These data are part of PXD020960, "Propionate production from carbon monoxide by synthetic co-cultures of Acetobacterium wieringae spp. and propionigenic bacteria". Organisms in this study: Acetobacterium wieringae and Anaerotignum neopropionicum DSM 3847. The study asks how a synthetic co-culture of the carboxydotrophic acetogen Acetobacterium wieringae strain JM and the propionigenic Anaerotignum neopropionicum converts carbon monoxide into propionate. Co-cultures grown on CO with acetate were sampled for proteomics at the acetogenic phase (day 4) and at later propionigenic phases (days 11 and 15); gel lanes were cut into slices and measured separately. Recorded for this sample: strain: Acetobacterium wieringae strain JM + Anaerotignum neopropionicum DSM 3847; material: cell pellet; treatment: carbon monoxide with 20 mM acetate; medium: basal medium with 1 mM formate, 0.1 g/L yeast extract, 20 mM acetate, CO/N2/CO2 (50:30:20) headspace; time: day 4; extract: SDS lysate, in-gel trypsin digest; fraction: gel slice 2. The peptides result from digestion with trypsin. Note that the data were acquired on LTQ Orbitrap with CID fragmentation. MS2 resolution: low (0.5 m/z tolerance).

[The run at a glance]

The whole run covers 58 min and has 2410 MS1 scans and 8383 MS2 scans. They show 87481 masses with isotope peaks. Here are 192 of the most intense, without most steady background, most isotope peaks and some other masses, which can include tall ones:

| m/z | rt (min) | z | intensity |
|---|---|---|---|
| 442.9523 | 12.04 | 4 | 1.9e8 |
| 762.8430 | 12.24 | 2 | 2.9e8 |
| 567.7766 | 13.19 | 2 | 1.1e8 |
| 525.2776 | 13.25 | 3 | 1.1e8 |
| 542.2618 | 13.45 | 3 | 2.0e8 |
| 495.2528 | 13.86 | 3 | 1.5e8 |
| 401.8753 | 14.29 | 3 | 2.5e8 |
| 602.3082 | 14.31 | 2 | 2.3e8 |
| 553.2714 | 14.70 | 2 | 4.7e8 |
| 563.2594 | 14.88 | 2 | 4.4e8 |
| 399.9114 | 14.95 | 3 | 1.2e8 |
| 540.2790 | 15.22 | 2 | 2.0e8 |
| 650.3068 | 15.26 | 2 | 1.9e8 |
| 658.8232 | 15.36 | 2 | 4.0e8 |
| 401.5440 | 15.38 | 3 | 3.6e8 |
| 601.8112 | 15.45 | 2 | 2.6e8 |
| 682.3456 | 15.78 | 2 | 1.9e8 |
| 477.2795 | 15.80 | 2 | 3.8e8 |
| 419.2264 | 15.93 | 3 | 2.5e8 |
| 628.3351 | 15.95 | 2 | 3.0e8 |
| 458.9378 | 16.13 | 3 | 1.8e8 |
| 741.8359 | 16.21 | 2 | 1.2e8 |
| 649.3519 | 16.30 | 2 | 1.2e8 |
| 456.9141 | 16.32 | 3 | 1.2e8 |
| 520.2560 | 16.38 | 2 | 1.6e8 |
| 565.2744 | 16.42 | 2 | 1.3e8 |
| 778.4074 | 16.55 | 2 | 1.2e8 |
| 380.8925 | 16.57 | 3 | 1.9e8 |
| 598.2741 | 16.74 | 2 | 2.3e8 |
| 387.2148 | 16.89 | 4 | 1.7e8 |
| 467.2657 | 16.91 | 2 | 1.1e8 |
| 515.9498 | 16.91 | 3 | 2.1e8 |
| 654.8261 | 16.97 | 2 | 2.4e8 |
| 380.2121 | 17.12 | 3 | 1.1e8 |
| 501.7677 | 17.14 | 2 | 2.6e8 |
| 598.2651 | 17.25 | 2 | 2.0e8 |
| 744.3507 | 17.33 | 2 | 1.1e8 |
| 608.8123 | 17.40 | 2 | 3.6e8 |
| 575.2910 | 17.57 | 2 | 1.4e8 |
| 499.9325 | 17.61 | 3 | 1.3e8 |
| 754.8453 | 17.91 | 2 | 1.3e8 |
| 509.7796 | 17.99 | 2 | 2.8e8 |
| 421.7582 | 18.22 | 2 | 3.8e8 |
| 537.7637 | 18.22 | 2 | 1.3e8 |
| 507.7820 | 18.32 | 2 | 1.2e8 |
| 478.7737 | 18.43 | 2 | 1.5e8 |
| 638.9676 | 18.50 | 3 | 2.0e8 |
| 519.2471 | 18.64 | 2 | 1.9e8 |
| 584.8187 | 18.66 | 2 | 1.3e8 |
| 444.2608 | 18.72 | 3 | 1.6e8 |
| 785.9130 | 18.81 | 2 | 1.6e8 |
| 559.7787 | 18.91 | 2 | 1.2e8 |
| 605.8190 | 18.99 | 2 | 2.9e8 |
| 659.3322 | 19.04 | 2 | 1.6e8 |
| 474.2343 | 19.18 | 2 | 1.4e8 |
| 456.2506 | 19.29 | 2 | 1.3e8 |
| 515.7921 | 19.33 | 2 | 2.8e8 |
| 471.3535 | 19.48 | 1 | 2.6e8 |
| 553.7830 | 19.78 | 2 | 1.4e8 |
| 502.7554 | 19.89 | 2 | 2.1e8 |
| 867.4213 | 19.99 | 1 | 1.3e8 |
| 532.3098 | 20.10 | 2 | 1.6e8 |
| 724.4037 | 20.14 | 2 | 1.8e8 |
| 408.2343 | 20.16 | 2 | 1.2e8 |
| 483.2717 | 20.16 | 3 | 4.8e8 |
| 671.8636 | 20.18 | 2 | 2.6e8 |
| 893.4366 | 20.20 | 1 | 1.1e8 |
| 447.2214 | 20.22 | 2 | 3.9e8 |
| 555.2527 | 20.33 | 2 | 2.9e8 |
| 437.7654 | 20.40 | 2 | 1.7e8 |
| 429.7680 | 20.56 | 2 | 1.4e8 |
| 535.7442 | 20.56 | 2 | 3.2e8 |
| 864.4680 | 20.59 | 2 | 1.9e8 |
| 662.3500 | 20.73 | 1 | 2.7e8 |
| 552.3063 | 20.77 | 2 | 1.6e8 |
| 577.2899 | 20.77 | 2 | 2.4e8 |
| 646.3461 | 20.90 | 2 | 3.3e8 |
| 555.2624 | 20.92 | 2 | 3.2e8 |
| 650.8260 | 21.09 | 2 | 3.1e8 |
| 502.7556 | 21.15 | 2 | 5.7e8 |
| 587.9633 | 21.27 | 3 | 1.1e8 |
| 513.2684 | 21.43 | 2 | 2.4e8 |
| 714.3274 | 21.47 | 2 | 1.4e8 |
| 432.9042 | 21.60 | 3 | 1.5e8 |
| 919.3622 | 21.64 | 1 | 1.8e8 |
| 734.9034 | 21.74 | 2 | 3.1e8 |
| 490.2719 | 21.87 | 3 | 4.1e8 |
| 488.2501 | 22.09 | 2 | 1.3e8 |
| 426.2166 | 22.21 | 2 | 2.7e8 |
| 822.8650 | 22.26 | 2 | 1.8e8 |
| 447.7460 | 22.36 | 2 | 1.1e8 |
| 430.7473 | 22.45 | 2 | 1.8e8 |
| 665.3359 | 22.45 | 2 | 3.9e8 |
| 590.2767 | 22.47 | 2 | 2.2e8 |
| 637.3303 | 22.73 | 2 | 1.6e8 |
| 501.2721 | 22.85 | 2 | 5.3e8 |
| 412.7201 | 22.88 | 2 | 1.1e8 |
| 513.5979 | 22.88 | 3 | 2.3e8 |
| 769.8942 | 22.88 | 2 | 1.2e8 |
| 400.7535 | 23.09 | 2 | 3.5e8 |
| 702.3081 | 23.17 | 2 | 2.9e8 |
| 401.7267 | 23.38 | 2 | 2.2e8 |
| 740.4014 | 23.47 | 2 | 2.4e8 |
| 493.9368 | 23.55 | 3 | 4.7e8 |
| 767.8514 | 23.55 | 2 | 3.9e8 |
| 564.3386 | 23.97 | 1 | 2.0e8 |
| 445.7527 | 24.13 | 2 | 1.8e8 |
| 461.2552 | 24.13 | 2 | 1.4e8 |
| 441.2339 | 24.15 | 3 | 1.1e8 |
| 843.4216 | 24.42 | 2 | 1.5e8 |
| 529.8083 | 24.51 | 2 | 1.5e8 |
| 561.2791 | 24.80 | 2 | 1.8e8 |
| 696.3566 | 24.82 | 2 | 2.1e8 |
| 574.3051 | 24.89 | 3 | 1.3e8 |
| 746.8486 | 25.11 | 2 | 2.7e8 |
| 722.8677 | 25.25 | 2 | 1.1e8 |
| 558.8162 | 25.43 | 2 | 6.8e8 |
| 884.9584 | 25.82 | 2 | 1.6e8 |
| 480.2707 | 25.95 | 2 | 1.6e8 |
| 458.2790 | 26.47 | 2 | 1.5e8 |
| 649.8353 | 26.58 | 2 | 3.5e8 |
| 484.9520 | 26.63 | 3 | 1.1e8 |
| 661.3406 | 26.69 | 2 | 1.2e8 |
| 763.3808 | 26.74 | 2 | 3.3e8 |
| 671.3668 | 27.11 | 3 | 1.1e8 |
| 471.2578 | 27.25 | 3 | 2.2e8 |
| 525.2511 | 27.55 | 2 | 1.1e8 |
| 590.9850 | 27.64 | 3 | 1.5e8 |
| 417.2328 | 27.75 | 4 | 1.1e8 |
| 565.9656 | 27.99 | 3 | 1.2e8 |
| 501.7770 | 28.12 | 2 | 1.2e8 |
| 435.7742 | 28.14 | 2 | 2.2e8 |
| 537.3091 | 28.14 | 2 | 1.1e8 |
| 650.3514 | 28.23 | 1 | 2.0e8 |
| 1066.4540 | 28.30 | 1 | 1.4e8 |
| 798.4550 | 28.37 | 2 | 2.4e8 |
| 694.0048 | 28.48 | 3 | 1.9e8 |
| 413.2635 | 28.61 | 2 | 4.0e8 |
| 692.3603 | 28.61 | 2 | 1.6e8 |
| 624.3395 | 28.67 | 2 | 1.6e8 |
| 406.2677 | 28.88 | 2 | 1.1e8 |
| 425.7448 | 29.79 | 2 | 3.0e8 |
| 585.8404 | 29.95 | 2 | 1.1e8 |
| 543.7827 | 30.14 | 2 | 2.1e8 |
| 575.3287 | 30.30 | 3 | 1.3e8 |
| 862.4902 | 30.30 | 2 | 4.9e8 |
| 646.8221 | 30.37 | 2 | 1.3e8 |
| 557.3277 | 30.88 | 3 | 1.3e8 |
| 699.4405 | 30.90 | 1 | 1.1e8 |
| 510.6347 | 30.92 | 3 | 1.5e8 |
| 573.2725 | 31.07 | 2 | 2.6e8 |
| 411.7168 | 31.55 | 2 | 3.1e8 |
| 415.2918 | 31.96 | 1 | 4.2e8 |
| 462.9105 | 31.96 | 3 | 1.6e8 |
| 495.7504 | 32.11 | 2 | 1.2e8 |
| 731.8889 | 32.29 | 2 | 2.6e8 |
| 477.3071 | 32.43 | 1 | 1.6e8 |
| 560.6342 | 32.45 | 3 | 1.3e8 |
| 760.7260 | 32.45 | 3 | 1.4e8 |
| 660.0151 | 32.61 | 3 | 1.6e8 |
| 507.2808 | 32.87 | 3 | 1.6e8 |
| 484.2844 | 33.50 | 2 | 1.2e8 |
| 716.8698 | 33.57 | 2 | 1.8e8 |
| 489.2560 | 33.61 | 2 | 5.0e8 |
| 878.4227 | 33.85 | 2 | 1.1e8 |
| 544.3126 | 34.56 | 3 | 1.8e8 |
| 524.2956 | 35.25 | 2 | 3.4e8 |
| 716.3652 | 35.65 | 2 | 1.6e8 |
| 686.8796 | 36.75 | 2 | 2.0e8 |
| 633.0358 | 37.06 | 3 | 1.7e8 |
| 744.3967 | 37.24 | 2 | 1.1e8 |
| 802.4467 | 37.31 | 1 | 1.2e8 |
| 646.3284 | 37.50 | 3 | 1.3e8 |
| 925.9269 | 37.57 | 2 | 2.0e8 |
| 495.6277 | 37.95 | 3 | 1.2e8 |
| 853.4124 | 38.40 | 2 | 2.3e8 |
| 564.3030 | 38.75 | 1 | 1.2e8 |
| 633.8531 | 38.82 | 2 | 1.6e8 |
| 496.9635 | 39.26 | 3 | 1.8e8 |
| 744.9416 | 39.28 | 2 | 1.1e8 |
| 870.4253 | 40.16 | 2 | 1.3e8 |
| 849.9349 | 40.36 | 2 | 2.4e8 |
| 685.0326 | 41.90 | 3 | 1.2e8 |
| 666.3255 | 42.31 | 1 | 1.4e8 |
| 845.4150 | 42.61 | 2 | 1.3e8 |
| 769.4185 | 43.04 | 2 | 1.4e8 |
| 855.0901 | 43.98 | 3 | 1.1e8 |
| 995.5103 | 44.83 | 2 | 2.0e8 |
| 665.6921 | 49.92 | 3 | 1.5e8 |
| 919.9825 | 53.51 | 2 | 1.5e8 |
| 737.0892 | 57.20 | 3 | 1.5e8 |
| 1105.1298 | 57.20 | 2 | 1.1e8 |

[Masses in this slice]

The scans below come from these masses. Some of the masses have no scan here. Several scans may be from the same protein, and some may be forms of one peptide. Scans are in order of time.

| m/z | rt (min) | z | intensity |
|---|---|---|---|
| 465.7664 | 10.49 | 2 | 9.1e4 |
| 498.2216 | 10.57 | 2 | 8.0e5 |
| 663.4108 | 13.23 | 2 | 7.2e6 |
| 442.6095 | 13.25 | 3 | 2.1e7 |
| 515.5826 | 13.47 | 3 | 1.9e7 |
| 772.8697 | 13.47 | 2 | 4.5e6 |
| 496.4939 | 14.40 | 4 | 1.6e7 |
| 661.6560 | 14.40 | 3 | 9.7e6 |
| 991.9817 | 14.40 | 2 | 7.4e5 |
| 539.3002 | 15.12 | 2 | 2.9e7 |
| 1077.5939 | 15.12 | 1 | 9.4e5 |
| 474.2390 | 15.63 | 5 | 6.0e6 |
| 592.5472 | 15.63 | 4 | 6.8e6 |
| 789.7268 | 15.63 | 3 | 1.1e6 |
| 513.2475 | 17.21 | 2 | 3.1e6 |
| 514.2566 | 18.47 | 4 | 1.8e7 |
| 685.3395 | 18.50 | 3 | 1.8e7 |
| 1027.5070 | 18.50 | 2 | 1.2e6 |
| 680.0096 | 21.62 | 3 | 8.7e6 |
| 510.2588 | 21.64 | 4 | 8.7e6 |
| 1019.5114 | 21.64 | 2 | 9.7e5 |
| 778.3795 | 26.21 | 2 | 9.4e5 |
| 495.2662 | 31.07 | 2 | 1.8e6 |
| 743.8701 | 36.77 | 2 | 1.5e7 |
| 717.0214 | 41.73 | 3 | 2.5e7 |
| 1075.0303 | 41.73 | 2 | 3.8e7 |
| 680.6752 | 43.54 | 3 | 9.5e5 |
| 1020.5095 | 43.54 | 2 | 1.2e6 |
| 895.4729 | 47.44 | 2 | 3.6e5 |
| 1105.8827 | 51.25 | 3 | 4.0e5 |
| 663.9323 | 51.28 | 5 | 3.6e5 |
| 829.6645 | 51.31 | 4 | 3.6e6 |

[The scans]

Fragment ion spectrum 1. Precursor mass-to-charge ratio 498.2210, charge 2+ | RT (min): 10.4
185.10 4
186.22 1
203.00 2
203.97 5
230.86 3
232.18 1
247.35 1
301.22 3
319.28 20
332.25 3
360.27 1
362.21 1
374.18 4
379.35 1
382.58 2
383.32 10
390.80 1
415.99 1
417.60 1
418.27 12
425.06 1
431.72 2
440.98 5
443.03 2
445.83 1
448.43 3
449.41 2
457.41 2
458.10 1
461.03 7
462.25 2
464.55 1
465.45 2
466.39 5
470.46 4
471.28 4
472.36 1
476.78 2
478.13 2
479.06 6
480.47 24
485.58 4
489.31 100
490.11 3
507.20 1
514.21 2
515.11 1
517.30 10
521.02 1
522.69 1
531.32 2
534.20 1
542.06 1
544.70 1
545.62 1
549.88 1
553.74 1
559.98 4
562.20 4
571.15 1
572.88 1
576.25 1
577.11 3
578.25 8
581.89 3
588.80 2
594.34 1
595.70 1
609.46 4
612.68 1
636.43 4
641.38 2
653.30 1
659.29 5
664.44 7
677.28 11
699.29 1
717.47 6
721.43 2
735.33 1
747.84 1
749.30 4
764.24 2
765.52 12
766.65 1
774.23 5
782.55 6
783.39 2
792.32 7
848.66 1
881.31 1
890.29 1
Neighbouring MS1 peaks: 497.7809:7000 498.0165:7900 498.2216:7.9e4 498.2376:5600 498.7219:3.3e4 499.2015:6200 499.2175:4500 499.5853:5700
Candidate: DDTM(ox)VVDGK
ID confidence: high, 99%
Lower-ranked matches: none close
Fragment ions: parent-H2O 2+ = 489.31, y3 = 319.28, y4 = 418.27, y7 = 765.52, b6 = 677.28, y5 = 517.30, y7 2+ = 383.32, b5 = 578.25, y6 = 664.44, b4-H2O = 461.03, b7 = 792.32, b4 = 479.06, y2 = 203.97, b6-H2O = 659.29, b7-H2O = 774.23, b3 = 332.25, y3-H2O = 301.22, a2 = 203.00, y7 isotope = 766.65

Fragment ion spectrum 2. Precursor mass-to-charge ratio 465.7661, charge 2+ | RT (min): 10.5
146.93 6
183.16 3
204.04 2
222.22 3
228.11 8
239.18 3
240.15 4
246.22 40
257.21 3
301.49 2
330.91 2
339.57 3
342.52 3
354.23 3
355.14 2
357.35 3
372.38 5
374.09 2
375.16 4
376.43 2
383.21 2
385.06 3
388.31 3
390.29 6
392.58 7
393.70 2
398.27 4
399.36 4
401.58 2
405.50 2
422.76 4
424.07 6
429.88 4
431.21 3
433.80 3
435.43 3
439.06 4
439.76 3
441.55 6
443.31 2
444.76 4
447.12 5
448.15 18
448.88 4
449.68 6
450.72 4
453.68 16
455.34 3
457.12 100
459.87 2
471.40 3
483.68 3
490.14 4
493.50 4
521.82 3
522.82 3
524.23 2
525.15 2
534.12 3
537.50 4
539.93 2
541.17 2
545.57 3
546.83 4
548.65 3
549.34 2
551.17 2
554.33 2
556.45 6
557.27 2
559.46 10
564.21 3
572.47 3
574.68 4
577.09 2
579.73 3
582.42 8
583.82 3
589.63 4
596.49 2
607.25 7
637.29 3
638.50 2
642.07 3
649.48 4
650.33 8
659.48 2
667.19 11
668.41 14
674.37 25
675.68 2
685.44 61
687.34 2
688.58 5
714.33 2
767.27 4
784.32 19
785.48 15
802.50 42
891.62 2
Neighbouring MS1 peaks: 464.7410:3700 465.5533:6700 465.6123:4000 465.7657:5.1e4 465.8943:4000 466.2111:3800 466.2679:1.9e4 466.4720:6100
Candidate: KQDAIEVK
ID confidence: high, 99%
Lower-ranked matches: none close
Fragment ions: parent-H2O 2+ = 457.12, b6 = 685.44, y7 = 802.50, y2 = 246.22, y6 = 674.37, b7 = 784.32, b6-NH3 = 668.41, y5 = 559.46, b5 = 556.45, b3 = 372.38, b2-NH3 = 240.15, y3 = 375.16, b3-H2O = 354.23, b2 = 257.21, b2-H2O = 239.18, b4 = 443.31, b5 isotope = 557.27

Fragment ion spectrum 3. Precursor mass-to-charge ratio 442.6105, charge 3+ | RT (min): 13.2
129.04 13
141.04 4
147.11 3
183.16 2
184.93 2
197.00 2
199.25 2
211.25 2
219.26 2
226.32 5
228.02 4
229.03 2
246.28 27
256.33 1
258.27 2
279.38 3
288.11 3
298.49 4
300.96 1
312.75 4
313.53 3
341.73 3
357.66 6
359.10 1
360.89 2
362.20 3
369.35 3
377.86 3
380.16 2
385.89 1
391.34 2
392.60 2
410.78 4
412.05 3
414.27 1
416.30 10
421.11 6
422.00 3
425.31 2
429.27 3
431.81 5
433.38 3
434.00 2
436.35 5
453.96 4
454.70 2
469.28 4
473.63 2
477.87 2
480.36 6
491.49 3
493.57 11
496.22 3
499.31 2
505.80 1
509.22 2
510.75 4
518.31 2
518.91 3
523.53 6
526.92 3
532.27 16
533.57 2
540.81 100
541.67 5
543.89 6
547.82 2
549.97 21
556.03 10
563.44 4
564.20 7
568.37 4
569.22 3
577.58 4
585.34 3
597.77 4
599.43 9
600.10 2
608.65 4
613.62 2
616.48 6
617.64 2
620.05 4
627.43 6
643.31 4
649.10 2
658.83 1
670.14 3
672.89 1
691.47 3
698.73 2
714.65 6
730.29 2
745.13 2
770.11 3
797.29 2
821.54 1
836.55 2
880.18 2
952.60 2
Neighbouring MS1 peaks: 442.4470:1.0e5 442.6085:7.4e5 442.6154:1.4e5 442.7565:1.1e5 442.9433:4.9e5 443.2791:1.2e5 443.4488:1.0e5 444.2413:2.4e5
Candidate: KVIISAPAKGDVK
ID confidence: high, 99%
Lower-ranked matches: none close
Fragment ions: b11 2+ = 540.81, y2 = 246.28, y11 2+ = 549.97, b11-H2O 2+ = 532.27, y1-H2O = 129.04, y10 2+ = 493.57, y12 2+ or y6-H2O = 599.43, y7 = 714.65

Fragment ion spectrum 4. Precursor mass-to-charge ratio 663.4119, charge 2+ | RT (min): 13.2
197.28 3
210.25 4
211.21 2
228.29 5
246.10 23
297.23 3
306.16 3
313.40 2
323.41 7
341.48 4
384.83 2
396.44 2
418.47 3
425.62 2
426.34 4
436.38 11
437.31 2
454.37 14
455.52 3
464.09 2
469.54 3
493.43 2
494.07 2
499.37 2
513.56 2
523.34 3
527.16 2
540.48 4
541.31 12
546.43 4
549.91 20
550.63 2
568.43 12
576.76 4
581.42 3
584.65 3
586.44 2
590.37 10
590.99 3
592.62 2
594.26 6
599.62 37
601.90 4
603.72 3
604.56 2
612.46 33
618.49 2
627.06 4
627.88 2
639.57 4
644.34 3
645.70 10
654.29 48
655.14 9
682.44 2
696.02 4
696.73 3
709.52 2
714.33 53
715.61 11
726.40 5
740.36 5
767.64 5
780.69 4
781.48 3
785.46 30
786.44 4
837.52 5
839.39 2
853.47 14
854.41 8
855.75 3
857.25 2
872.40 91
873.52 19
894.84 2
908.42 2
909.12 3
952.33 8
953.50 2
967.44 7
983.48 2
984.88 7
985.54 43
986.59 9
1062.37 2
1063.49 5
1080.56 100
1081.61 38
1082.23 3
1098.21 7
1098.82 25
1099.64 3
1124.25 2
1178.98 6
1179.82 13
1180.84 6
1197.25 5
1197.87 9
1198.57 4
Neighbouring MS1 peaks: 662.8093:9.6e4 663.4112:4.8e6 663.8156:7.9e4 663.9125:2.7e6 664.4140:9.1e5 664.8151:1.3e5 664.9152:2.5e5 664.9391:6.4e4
Same neutral mass as scan 3, in a different charge state and at about the same time. Recurring here: scan 3's y2, y7 and y11 2+.
Candidate: KVIISAPAKGDVK
ID confidence: high, 99%
Lower-ranked matches: none close
Fragment ions: b11 = 1080.56, y9 = 872.40, y7 = 714.33, parent-H2O 2+ = 654.29, y10 = 985.54, b11 isotope = 1081.61, y12 2+ = 599.62, b6 = 612.46, y8 = 785.46, y11 = 1098.82, y2 = 246.10, y11 2+ = 549.91, y9 isotope = 873.52, b4 = 454.37, b12 = 1179.82, b5 = 541.31, b4-H2O = 436.38, b12 2+ or y12-H2O 2+ = 590.37, y12 = 1197.87, y10 isotope = 986.59, b12 isotope = 1180.84, a4 = 426.34, b8 = 780.69, y5 = 546.43, b2-H2O = 210.25, y8 isotope = 786.44, b4 isotope = 455.52, y11 isotope = 1099.64, b5-H2O = 523.34, b7 = 709.52

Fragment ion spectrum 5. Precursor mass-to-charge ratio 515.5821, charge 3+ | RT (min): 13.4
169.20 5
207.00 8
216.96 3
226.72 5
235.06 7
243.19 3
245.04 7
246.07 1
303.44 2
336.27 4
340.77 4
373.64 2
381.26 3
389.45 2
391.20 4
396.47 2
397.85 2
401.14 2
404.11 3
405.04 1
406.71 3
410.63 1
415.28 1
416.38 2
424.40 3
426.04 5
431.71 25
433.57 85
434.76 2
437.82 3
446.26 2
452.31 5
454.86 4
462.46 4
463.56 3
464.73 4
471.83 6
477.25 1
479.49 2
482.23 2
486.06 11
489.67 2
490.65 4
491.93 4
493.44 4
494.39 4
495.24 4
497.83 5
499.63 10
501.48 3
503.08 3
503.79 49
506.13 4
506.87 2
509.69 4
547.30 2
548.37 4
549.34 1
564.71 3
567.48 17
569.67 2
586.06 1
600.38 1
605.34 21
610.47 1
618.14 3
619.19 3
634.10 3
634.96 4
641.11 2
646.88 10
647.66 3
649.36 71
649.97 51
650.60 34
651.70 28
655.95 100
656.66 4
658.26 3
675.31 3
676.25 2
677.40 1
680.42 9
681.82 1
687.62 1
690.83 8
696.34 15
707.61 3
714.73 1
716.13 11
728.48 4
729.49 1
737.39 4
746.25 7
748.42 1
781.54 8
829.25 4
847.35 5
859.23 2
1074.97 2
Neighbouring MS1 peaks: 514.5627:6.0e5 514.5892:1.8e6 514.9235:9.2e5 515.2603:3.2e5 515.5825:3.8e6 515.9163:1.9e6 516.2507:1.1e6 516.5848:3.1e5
Candidate: AYTNDQATLDAPHK
ID confidence: high, 99%
Lower-ranked matches: none close
Fragment ions: y12 2+ = 655.95, b8 2+ = 433.57, y12-H2O 3+ = 431.71, y11 2+ = 605.34, y5 = 567.48, y13-H2O 3+ = 486.06, y12-H2O 2+ = 646.88, y6 = 680.42, b13-H2O 2+ = 690.83, y7 = 781.54, a2 = 207.00, b2 = 235.06, y4 = 452.31, y13 2+ = 737.39, b3 = 336.27, b6-H2O = 675.31, y3 = 381.26, b6-H2O isotope = 676.25

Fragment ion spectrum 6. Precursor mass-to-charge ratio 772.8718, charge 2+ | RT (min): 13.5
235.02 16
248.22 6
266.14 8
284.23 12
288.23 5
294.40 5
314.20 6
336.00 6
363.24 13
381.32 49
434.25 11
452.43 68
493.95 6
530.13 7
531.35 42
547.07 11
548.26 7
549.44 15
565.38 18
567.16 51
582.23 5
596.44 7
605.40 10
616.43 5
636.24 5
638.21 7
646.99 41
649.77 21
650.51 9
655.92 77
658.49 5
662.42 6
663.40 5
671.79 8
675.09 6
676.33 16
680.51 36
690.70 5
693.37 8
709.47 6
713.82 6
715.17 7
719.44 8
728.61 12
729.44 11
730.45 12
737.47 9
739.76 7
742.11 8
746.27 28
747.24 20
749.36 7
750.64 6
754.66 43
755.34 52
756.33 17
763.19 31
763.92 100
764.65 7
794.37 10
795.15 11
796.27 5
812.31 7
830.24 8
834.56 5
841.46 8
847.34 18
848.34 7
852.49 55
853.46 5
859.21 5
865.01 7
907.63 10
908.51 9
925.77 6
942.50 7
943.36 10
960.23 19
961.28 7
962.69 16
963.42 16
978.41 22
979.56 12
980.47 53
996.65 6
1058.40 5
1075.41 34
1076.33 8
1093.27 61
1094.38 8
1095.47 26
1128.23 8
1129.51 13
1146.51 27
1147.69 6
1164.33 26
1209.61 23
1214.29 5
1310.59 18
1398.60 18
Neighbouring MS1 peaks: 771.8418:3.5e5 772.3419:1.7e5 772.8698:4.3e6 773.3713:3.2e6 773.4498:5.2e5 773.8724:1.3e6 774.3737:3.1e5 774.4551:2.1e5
The same neutral mass as scan 5, at another charge and at about the same time. Shared peaks include that scan's b3, y3, y4, y5, y6, y11 2+, y12 2+ and y13 2+.
Candidate: AYTNDQATLDAPHK
ID confidence: high, 99%
Lower-ranked matches: none close
Fragment ions: parent-H2O 2+ = 763.92, y12 2+ = 655.92, y4 = 452.43, b10 = 1093.27, y8 = 852.49, y9 = 980.47, y5 = 567.16, y3 = 381.32, y6 = 680.51, b10-H2O = 1075.41, b7-H2O = 746.27, b11-H2O = 1146.51, y10 = 1095.47, b11 = 1164.33, y11 = 1209.61, b9 = 978.41, b5 = 565.38, y12 = 1310.59, b8-H2O = 847.34, b13 = 1398.60, y9-NH3 = 963.42, b2 = 235.02, b6-NH3 = 676.33, y3-H2O = 363.24, b9 isotope = 979.56, y2 = 284.23, y4-H2O = 434.25, b5-H2O = 547.07, y11 2+ = 605.40, y13 2+ = 737.47, b10-H2O isotope = 1076.33, b6 = 693.37, y2-H2O = 266.14, b10 isotope = 1094.38, b6-H2O = 675.09, b11-H2O isotope = 1147.69, y6-H2O = 662.42, b3 = 336.00, y8 isotope = 853.46

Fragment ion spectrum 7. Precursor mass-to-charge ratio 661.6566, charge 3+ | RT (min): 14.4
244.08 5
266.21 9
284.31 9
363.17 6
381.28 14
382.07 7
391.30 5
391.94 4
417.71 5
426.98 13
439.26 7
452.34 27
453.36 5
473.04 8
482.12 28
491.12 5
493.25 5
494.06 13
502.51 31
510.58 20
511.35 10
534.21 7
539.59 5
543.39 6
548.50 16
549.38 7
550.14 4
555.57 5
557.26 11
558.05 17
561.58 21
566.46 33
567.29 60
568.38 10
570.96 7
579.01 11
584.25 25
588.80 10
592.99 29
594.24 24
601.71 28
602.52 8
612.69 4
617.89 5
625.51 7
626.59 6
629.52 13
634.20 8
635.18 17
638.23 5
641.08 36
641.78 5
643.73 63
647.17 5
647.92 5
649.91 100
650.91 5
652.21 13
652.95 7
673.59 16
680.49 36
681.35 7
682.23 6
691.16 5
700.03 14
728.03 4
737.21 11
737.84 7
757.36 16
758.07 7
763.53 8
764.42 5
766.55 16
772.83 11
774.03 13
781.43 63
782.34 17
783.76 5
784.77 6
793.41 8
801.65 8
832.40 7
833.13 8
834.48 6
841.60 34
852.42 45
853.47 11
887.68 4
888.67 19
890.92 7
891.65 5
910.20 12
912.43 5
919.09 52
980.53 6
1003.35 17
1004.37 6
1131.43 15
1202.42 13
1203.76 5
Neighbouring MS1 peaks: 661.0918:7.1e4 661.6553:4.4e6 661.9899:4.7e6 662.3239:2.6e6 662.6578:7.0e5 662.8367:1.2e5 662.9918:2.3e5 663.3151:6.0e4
Compared with scan 6, the neutral mass is about 438.22 Da heavier. Recurring here: scan 6's y2, y3, y4, y5, y6, y8 and y9. Moved by the same mass: scan 6's b5 to 1003.35 (b9 here), b6 to 1131.43 (b10 here).
Candidate: TTVHAYTNDQATLDAPHK
ID confidence: high, 99%
Lower-ranked matches: none close
Fragment ions: y7 = 781.43, y5 = 567.29, b17 2+ = 919.09, y8 = 852.42, y6 = 680.49, y15 2+ = 841.60, b10 2+ = 566.46, b9 2+ = 502.51, b11-H2O 2+ = 592.99, b11 2+ = 601.71, y4 = 452.34, y15 3+ = 561.58, b9 = 1003.35, y7 isotope = 782.34, y10 2+ = 548.50, b14 2+ = 766.55, b14-H2O 2+ or b7-NH3 = 757.36, b10 = 1131.43, b13-H2O 2+ = 700.03, y3 = 381.28, y8 2+ = 426.98, b12 2+ = 652.21, b11 = 1202.42, b17-H2O 2+ = 910.20, y8 isotope = 853.47, b10-H2O 2+ = 557.26, y14 2+ = 772.83, y5 isotope = 568.38, y2-H2O = 266.21, y2 = 284.31, y7-H2O = 763.53, y6 isotope = 681.35, b4 = 439.26, y9 = 980.53, y8-H2O = 834.48, b9 isotope = 1004.37, y4 isotope = 453.36

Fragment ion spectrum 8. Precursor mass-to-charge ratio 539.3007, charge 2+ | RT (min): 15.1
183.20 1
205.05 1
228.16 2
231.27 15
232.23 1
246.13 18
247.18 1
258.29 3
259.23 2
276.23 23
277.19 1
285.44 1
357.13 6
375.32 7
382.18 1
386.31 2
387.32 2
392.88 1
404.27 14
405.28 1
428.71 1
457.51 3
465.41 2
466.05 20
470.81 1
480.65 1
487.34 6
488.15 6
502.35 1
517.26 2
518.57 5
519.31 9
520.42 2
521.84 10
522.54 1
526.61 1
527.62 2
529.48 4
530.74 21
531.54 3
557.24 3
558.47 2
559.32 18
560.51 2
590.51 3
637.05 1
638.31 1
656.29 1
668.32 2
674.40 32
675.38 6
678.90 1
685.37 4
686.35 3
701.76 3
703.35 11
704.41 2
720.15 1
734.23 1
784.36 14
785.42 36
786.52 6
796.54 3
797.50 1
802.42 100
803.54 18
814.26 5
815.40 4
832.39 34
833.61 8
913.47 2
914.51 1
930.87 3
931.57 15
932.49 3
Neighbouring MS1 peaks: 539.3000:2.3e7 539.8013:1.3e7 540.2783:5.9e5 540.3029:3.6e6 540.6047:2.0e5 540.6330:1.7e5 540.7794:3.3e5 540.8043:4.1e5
Relative to scan 2, this peptide measures about 147.07 Da heavier. The peaks in common include scan 2's y2, y3, y5, y6 and y7. Moved by the same mass: scan 2's b2 to 404.27 (b3 here), b3 to 519.31 (b4 here), b5 to 703.35 (b6 here), b6 to 832.39 (b7 here), b7 to 931.57 (b8 here).
Candidate: FKQDAIEVK
ID confidence: high, 99%
Lower-ranked matches: none close
Fragment ions: y7 = 802.42, y7-NH3 = 785.42, b7 = 832.39, y6 = 674.40, b2 = 276.23, y8 2+ = 466.05, y2 = 246.13, y5 = 559.32, y7 isotope = 803.54, b8 = 931.57, y7-H2O = 784.36, b3 = 404.27, b6 = 703.35, b4 = 519.31, y3 = 375.32, y7-NH3 isotope = 786.52, y3-H2O = 357.13, b6-H2O = 685.37, b8 isotope = 932.49, b2-H2O = 258.29, b6 isotope = 704.41, y5 isotope = 560.51, b4 isotope = 520.42, y2-H2O = 228.16, b3-NH3 = 387.32, b3-H2O = 386.31, b3 isotope = 405.28

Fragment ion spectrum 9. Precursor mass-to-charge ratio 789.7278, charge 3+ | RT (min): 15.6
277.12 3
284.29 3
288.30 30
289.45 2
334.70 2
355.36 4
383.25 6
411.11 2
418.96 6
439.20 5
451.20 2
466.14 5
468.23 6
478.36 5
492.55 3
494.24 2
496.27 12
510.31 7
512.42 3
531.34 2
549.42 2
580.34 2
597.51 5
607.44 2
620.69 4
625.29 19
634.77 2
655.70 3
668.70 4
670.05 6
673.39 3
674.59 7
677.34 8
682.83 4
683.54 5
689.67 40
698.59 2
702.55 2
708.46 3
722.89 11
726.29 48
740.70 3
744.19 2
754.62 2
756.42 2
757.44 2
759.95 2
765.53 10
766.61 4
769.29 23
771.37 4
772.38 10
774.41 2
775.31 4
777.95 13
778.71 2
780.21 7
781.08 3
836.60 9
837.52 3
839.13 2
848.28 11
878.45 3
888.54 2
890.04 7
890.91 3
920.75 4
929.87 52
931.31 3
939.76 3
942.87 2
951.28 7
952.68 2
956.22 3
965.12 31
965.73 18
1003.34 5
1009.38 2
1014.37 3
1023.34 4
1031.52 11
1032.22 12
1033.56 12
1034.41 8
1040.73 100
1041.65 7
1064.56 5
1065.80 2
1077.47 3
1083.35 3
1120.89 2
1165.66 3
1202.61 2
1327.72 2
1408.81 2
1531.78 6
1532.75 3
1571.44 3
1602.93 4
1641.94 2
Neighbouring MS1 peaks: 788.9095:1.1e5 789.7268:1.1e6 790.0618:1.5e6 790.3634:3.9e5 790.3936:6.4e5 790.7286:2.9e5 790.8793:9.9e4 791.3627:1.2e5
Relative to scan 7, this peptide measures about 384.21 Da heavier. Shared peaks include scan 7's b4 and b11. Shifted by that mass, divided by the ion's charge: that scan's y3 to 765.53 (y6 here), y4 to 836.60 (y7 here), y6 to 1064.56 (y9 here), y7 to 1165.66 (y10 here), y10 2+ to 740.70 (y13 2+ here).
Candidate: TTVHAYTNDQATLDAPHKDLR
ID confidence: high, 99%
Lower-ranked matches: none close
Fragment ions: b19 2+ = 1040.73, y16 2+ = 929.87, y18 3+ = 689.67, y17 2+ = 965.12, y2 = 288.30, y18 2+ = 1033.56, y15 2+ = 848.28, b19-H2O 2+ = 1031.52, y6 = 765.53, y7 = 836.60, b5 = 510.31, b14 = 1531.78, b4 = 439.20, y9 = 1064.56, b15 = 1602.93, b14 isotope = 1532.75, b6 = 673.39, y19 2+ = 1083.35, y7 isotope = 837.52, y10 = 1165.66, b3-H2O = 284.29, y13 2+ = 740.70, b7 = 774.41, b8 = 888.54, y4 = 531.34, b11 = 1202.61

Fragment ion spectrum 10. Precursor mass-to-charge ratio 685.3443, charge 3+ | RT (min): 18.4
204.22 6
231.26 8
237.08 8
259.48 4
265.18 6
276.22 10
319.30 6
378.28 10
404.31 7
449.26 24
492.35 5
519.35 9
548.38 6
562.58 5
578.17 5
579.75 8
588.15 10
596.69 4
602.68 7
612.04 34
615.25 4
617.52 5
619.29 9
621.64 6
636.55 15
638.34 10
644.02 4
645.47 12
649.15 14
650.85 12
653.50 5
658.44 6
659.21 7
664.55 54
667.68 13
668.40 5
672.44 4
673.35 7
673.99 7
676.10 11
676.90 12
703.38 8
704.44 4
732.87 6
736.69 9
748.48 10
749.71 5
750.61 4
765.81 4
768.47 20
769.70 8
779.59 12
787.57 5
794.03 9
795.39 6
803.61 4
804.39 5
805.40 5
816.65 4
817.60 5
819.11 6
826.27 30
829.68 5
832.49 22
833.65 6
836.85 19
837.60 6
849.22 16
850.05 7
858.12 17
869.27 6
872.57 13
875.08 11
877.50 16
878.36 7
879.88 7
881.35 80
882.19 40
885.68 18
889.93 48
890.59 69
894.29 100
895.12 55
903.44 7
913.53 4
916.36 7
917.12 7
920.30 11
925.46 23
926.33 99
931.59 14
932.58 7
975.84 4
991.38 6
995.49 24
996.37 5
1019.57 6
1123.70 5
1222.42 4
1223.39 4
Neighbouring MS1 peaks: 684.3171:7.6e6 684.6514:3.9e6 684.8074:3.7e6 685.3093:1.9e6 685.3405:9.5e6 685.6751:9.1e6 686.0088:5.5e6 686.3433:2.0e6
Relative to scan 1, this peptide measures about 1058.58 Da heavier. The peaks in common include scan 1's y2, y3 and y6.
Candidate: FKQDAIEVKDDTM(ox)VVDGK
ID confidence: high, 99%
Lower-ranked matches: none close
Fragment ions: b16 2+ = 926.33, y6 = 664.55, y16 2+ = 889.93, y11 2+ = 612.04, y15 2+ = 826.27, y9 = 995.49, b7 = 832.49, y14 2+ = 768.47, b11-H2O 2+ or y17 3+ = 636.55, b8 = 931.59, b11 2+ = 645.47, b2 = 276.22, y7-NH3 = 748.48, b10 2+ = 588.15, b4 = 519.35, b15 3+ or b10-NH3 2+ = 579.75, b6 = 703.38, b8 isotope = 932.58, b3 = 404.31, y3 = 319.30, y2 = 204.22, b7 isotope = 833.65, b14 2+ = 819.11, y10 = 1123.70, y9 isotope = 996.37, b8-H2O = 913.53, b6 isotope = 704.44

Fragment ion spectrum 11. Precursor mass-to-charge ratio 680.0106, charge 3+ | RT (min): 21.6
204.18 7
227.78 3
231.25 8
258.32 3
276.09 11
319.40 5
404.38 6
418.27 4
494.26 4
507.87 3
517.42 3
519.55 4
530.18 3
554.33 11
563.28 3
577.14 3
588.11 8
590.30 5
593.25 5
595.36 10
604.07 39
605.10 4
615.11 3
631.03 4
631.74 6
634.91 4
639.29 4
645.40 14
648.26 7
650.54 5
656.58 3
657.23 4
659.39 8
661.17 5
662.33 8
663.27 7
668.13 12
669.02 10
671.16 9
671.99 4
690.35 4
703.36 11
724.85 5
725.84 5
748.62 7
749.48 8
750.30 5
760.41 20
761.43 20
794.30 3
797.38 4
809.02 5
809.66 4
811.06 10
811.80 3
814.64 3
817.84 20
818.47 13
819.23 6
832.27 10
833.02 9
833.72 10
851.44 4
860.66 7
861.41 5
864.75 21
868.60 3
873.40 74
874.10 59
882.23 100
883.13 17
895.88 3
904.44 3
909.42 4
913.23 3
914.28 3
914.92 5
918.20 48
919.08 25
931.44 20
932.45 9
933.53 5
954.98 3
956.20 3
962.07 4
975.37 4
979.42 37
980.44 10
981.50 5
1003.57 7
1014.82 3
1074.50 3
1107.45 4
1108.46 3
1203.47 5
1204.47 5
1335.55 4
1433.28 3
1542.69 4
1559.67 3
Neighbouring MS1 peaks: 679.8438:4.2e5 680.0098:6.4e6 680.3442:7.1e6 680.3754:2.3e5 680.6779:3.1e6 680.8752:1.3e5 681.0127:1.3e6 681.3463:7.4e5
Compared with scan 10, this peptide measures about 16.00 Da lighter. Shared peaks include scan 10's b2, b6, b7, b8, b10 2+, b11 2+ and y2. Moved by the same mass, divided by the ion's charge: that scan's b14 2+ to 811.06, b16 2+ to 918.20, y6 to 648.26, y9 to 979.42, y10 to 1107.45.
Candidate: FKQDAIEVKDDTMVVDGK
ID confidence: high, 99%
Lower-ranked matches: none close
Fragment ions: y16 2+ = 882.23, y16-H2O 2+ or y16-NH3 2+ = 873.40, b16 2+ = 918.20, y11 2+ = 604.07, y9 = 979.42, y14 2+ = 760.41, b8 = 931.44, y15 2+ = 817.84, b11 2+ = 645.40, y12 2+ = 668.13, b2 = 276.09, b6 = 703.36, y10 2+ = 554.33, b7 = 832.27, b14 2+ = 811.06, y9 isotope = 980.44, b8 isotope = 932.45, b10 2+ = 588.11, y7 = 749.48, y6 = 648.26, y2 = 204.18, y7 isotope = 750.30, y13 2+ = 724.85, b5 = 590.30, y12 = 1335.55, y10 = 1107.45, y4 = 418.27, y10 isotope = 1108.46

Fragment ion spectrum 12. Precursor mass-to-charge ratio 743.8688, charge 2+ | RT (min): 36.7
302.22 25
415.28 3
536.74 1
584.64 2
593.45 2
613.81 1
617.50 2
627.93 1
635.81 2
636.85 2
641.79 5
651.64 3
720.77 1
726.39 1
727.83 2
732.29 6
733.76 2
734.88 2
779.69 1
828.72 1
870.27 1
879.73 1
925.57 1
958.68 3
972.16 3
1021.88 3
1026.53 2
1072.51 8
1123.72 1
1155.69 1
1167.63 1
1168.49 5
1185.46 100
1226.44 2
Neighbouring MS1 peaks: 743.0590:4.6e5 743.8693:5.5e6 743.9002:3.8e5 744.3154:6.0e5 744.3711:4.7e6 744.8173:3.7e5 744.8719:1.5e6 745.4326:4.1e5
Candidate: IFAERDPENLPW
ID confidence: high, 99%
Lower-ranked matches: none close
Fragment ions: b10 = 1185.46, y2 = 302.22, b9 = 1072.51, b6 = 732.29, b10-NH3 = 1168.49, b11 2+ = 641.79, y3 = 415.28, b8 = 958.68, parent-H2O 2+ = 734.88, b10 2+ = 593.45, b5 = 617.50, y10 = 1226.44

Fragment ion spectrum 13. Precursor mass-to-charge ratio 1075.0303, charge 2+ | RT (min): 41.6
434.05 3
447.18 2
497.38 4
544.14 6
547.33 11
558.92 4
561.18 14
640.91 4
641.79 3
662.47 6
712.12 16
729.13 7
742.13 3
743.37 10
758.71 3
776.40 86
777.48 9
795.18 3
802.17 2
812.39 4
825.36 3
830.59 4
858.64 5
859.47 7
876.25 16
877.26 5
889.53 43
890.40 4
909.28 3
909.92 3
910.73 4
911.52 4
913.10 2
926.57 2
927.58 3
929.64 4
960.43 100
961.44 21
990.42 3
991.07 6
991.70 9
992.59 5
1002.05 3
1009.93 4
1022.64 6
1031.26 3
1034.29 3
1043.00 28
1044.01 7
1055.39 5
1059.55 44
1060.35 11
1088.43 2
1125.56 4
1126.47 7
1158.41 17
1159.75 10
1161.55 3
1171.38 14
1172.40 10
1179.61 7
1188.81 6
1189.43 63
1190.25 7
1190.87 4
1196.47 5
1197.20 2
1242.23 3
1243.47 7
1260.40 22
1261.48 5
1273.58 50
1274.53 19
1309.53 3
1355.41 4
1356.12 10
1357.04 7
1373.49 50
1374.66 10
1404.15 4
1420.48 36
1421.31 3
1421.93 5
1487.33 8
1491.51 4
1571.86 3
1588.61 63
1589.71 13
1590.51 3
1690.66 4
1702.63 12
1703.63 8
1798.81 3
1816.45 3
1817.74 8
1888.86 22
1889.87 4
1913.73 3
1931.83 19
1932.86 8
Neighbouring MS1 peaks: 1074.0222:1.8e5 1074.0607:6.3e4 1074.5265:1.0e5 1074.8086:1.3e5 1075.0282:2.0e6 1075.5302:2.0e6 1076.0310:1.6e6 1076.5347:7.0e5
Candidate: LM(ox)ADNPAFDVVAINDLTDAK
ID confidence: high, 99%
Lower-ranked matches: none close
Fragment ions: y9 = 960.43, y7 = 776.40, b11 = 1189.43, y15 = 1588.61, y12 = 1273.58, b13 = 1373.49, y10 = 1059.55, y8 = 889.53, y13 = 1420.48, y18 = 1888.86, b12 = 1260.40, y9 isotope = 961.44, b18 = 1931.83, y12 isotope = 1274.53, y11 = 1158.41, b8 = 876.25, b7-NH3 = 712.12, b11-H2O = 1171.38, b5 = 561.18, y15 isotope = 1589.71, y16 = 1702.63, y5 = 547.33, b13 isotope = 1374.66, b11-H2O isotope = 1172.40, y7 isotope = 777.48, y16 isotope = 1703.63, y17 = 1817.74, b18 isotope = 1932.86, b8-NH3 = 859.47, b12-NH3 = 1243.47, b7 = 729.13, b11 isotope = 1190.25, b5-NH3 = 544.14, b8 isotope = 877.26, b12 isotope = 1261.48, y18 isotope = 1889.87, y8 isotope = 890.40, y4 = 434.05, b17-H2O = 1798.81, y13 isotope = 1421.31, b18-H2O = 1913.73, b4 = 447.18

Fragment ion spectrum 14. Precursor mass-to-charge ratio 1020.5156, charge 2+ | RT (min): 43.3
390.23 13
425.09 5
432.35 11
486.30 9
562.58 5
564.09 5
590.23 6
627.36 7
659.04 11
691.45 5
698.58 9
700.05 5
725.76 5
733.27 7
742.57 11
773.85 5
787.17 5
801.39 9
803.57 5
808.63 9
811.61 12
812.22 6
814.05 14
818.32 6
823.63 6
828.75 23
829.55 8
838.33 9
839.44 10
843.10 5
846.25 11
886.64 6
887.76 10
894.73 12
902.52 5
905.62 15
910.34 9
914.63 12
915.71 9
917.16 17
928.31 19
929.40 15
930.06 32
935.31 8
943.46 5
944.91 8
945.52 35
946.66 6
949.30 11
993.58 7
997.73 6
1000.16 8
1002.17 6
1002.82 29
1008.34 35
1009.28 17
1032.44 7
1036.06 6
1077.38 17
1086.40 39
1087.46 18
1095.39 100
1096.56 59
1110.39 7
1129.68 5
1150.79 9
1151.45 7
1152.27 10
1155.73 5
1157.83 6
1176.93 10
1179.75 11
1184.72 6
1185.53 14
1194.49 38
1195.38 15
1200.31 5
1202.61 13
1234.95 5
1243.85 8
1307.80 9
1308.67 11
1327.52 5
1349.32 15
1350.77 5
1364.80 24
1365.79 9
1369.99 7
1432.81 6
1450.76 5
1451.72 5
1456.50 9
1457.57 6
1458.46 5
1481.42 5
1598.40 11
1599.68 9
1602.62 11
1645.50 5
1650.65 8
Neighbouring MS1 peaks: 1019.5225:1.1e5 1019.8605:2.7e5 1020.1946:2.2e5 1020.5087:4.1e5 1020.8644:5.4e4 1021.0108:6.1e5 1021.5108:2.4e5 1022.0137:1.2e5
Candidate: VLNDSFGLVSGLM(ox)TTVHAY
ID confidence: high, 99%
Lower-ranked matches: none close
Fragment ions: y10 = 1095.39, y10 isotope = 1096.56, y11 = 1194.49, y9 = 1008.34, b9 = 945.52, b18 2+ = 930.06, y13 = 1364.80, b9-NH3 = 928.31, y10-H2O = 1077.38, y9 isotope = 1009.28, y11 isotope = 1195.38, b12-NH3 = 1185.53, b12 = 1202.61, y3 = 390.23, y17 2+ = 914.63, b8 = 846.25, y7 = 838.33, y12 = 1307.80, y13 isotope = 1365.79, b16 = 1650.65, b7 = 733.27, b10 = 1032.44, y5 = 590.23, b14-H2O = 1432.81, b9 isotope = 946.66, b12-H2O = 1184.72, a8 = 818.32, y6 = 691.45, b14 = 1450.76, b4-NH3 = 425.09, b14 isotope = 1451.72

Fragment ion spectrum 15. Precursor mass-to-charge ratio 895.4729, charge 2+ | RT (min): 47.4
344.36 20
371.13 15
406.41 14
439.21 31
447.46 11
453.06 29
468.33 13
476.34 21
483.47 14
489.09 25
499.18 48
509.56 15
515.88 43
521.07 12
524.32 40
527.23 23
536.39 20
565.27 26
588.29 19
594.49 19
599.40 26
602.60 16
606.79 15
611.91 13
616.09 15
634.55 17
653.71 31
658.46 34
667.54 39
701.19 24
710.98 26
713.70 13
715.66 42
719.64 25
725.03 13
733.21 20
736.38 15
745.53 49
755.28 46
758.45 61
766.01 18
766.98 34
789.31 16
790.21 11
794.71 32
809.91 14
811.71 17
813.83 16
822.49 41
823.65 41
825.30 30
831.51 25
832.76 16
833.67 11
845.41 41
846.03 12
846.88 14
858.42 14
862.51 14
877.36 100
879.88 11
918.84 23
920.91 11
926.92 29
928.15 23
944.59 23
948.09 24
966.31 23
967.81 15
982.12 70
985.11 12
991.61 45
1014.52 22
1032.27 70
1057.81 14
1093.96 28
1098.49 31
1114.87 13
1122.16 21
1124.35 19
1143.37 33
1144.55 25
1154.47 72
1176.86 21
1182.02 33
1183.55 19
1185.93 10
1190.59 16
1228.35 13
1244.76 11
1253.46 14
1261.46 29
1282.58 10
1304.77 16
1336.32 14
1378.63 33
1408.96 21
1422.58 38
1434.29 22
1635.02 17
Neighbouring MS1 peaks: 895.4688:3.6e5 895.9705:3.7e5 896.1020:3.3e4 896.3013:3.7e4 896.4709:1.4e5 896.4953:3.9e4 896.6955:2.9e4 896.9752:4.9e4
Compared with scan 14, this peptide measures about 250.09 Da lighter. Shared peaks include scan 14's b7. Shifted by that mass: scan 14's y7 to 588.29 (y5 here), y9 to 758.45 (y7 here), y10 to 845.41 (y8 here), y11 to 944.59 (y9 here).
Candidate: VLNDSFGLVSGLMTTVH
ID confidence: fairly high, 90%
Lower-ranked matches: none close
Fragment ions: y7 = 758.45, y8 = 845.41, b6-H2O = 658.46, y12 = 1261.46, y6 = 701.19, y9 = 944.59, b10-H2O = 1014.52, b7 = 733.21, y5 = 588.29, b16 = 1635.02, y16 2+ = 846.03

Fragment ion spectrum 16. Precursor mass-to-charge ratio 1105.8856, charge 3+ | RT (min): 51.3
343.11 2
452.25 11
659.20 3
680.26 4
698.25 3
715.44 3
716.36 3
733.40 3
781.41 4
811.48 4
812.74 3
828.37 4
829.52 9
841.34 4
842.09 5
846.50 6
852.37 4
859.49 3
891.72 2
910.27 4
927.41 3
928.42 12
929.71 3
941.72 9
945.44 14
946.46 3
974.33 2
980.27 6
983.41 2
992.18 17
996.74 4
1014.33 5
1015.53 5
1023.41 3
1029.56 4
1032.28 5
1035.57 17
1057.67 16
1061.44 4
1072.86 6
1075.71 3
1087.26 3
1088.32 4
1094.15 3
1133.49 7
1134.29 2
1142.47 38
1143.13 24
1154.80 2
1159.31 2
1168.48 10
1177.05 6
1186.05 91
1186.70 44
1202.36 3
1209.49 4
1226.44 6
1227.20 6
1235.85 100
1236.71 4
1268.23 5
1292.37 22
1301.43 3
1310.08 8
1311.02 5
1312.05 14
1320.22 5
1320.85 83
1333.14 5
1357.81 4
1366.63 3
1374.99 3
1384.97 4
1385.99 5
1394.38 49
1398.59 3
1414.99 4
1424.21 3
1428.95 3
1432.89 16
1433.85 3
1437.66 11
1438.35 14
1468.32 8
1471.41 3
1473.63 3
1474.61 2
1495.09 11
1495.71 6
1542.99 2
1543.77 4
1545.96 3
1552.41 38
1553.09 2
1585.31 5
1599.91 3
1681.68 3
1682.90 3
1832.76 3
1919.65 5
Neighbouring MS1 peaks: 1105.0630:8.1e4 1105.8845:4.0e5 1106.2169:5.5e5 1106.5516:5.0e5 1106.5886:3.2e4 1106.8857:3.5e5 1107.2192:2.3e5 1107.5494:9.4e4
Against scan 7, the neutral mass is about 1332.69 Da heavier. Shared peaks include that scan's y4, y6, y7, y8 and y15 2+. Moved by the same mass, divided by the ion's charge: scan 7's b9 2+ to 1168.48 (b22 2+ here), b11 2+ to 1268.23 (b24 2+ here), b14 2+ to 1432.89 (b27 2+ here), b17 2+ to 1585.31 (b30 2+ here).
Candidate: VLNDSFGLVSGLMTTVHAYTNDQATLDAPHK
ID confidence: high, 99%
Lower-ranked matches: none close
Fragment ions: y23 2+ = 1235.85, y22 2+ = 1186.05, y25 2+ = 1320.85, y26 2+ = 1394.38, y29 2+ = 1552.41, y21 2+ = 1142.47, y24 2+ = 1292.37, y18 2+ = 992.18, y29 3+ = 1035.57, b27 2+ = 1432.89, y19 2+ = 1057.67, y25-H2O 2+ or y25-NH3 2+ = 1312.05, b9 = 945.44, b9-NH3 = 928.42, y28 2+ = 1495.09, y27 2+ = 1437.66, y4 = 452.25, b22 2+ = 1168.48, b8-NH3 = 829.52, y17 2+ = 941.72, b25-NH3 2+ or b25-H2O 2+ = 1310.08, b28 2+ = 1468.32, b8 = 846.50, b24 2+ = 1268.23, b30 2+ = 1585.31, y15 2+ = 841.34, y11 = 1209.49, y6 = 680.26, y7 = 781.41, y8 = 852.37, y13 = 1473.63, b9 isotope = 946.46, b7 = 733.40, y15 = 1681.68, y13 isotope = 1474.61

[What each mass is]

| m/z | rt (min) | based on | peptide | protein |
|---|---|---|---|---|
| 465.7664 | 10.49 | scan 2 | KQDAIEVK | gap |
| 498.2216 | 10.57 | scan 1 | DDTM(ox)VVDGK | gap |
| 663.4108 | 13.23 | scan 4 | KVIISAPAKGDVK | gap |
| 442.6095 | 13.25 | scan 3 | KVIISAPAKGDVK | gap |
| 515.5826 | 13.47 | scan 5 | AYTNDQATLDAPHK | gap |
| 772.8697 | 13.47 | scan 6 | AYTNDQATLDAPHK | gap |
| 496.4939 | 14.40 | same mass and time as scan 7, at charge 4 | TTVHAYTNDQATLDAPHK | gap |
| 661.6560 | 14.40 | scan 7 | TTVHAYTNDQATLDAPHK | gap |
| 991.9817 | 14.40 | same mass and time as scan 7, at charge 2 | TTVHAYTNDQATLDAPHK | gap |
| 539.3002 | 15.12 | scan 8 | FKQDAIEVK | gap |
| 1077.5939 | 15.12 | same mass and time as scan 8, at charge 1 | FKQDAIEVK | gap |
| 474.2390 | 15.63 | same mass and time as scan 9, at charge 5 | TTVHAYTNDQATLDAPHKDLR | gap |
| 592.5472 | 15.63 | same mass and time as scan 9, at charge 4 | TTVHAYTNDQATLDAPHKDLR | gap |
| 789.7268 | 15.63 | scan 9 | TTVHAYTNDQATLDAPHKDLR | gap |
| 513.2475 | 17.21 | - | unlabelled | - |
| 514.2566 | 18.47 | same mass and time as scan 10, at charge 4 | FKQDAIEVKDDTM(ox)VVDGK | gap |
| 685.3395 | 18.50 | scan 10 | FKQDAIEVKDDTM(ox)VVDGK | gap |
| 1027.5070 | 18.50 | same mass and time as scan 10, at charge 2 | FKQDAIEVKDDTM(ox)VVDGK | gap |
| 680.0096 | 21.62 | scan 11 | FKQDAIEVKDDTMVVDGK | gap |
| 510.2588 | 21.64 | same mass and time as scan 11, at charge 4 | FKQDAIEVKDDTMVVDGK | gap |
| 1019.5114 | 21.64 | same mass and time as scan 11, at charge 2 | FKQDAIEVKDDTMVVDGK | gap |
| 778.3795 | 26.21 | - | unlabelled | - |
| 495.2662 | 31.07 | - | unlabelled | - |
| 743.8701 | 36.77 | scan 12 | IFAERDPENLPW | gap |
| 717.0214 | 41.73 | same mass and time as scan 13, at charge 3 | LM(ox)ADNPAFDVVAINDLTDAK | gap |
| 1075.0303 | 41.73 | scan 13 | LM(ox)ADNPAFDVVAINDLTDAK | gap |
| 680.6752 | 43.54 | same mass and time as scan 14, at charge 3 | VLNDSFGLVSGLM(ox)TTVHAY | gap |
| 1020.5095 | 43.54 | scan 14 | VLNDSFGLVSGLM(ox)TTVHAY | gap |
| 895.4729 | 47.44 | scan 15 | VLNDSFGLVSGLMTTVH | gap |
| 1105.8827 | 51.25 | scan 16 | VLNDSFGLVSGLMTTVHAYTNDQATLDAPHK | gap |
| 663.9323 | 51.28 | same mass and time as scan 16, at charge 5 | VLNDSFGLVSGLMTTVHAYTNDQATLDAPHK | gap |
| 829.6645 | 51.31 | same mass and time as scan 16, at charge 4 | VLNDSFGLVSGLMTTVHAYTNDQATLDAPHK | gap |

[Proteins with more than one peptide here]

- Scans 1, 2, 3, 4, 5, 6, 7, 8, 9, 10, 11, 12, 13, 14, 15 and 16: 13 peptides of Glyceraldehyde-3-phosphate dehydrogenase (gap, A0A5D0WNV3). These scans cover residues 20-39, 54-71, 75-86, 117-129 and 163-196 of its 334 residues.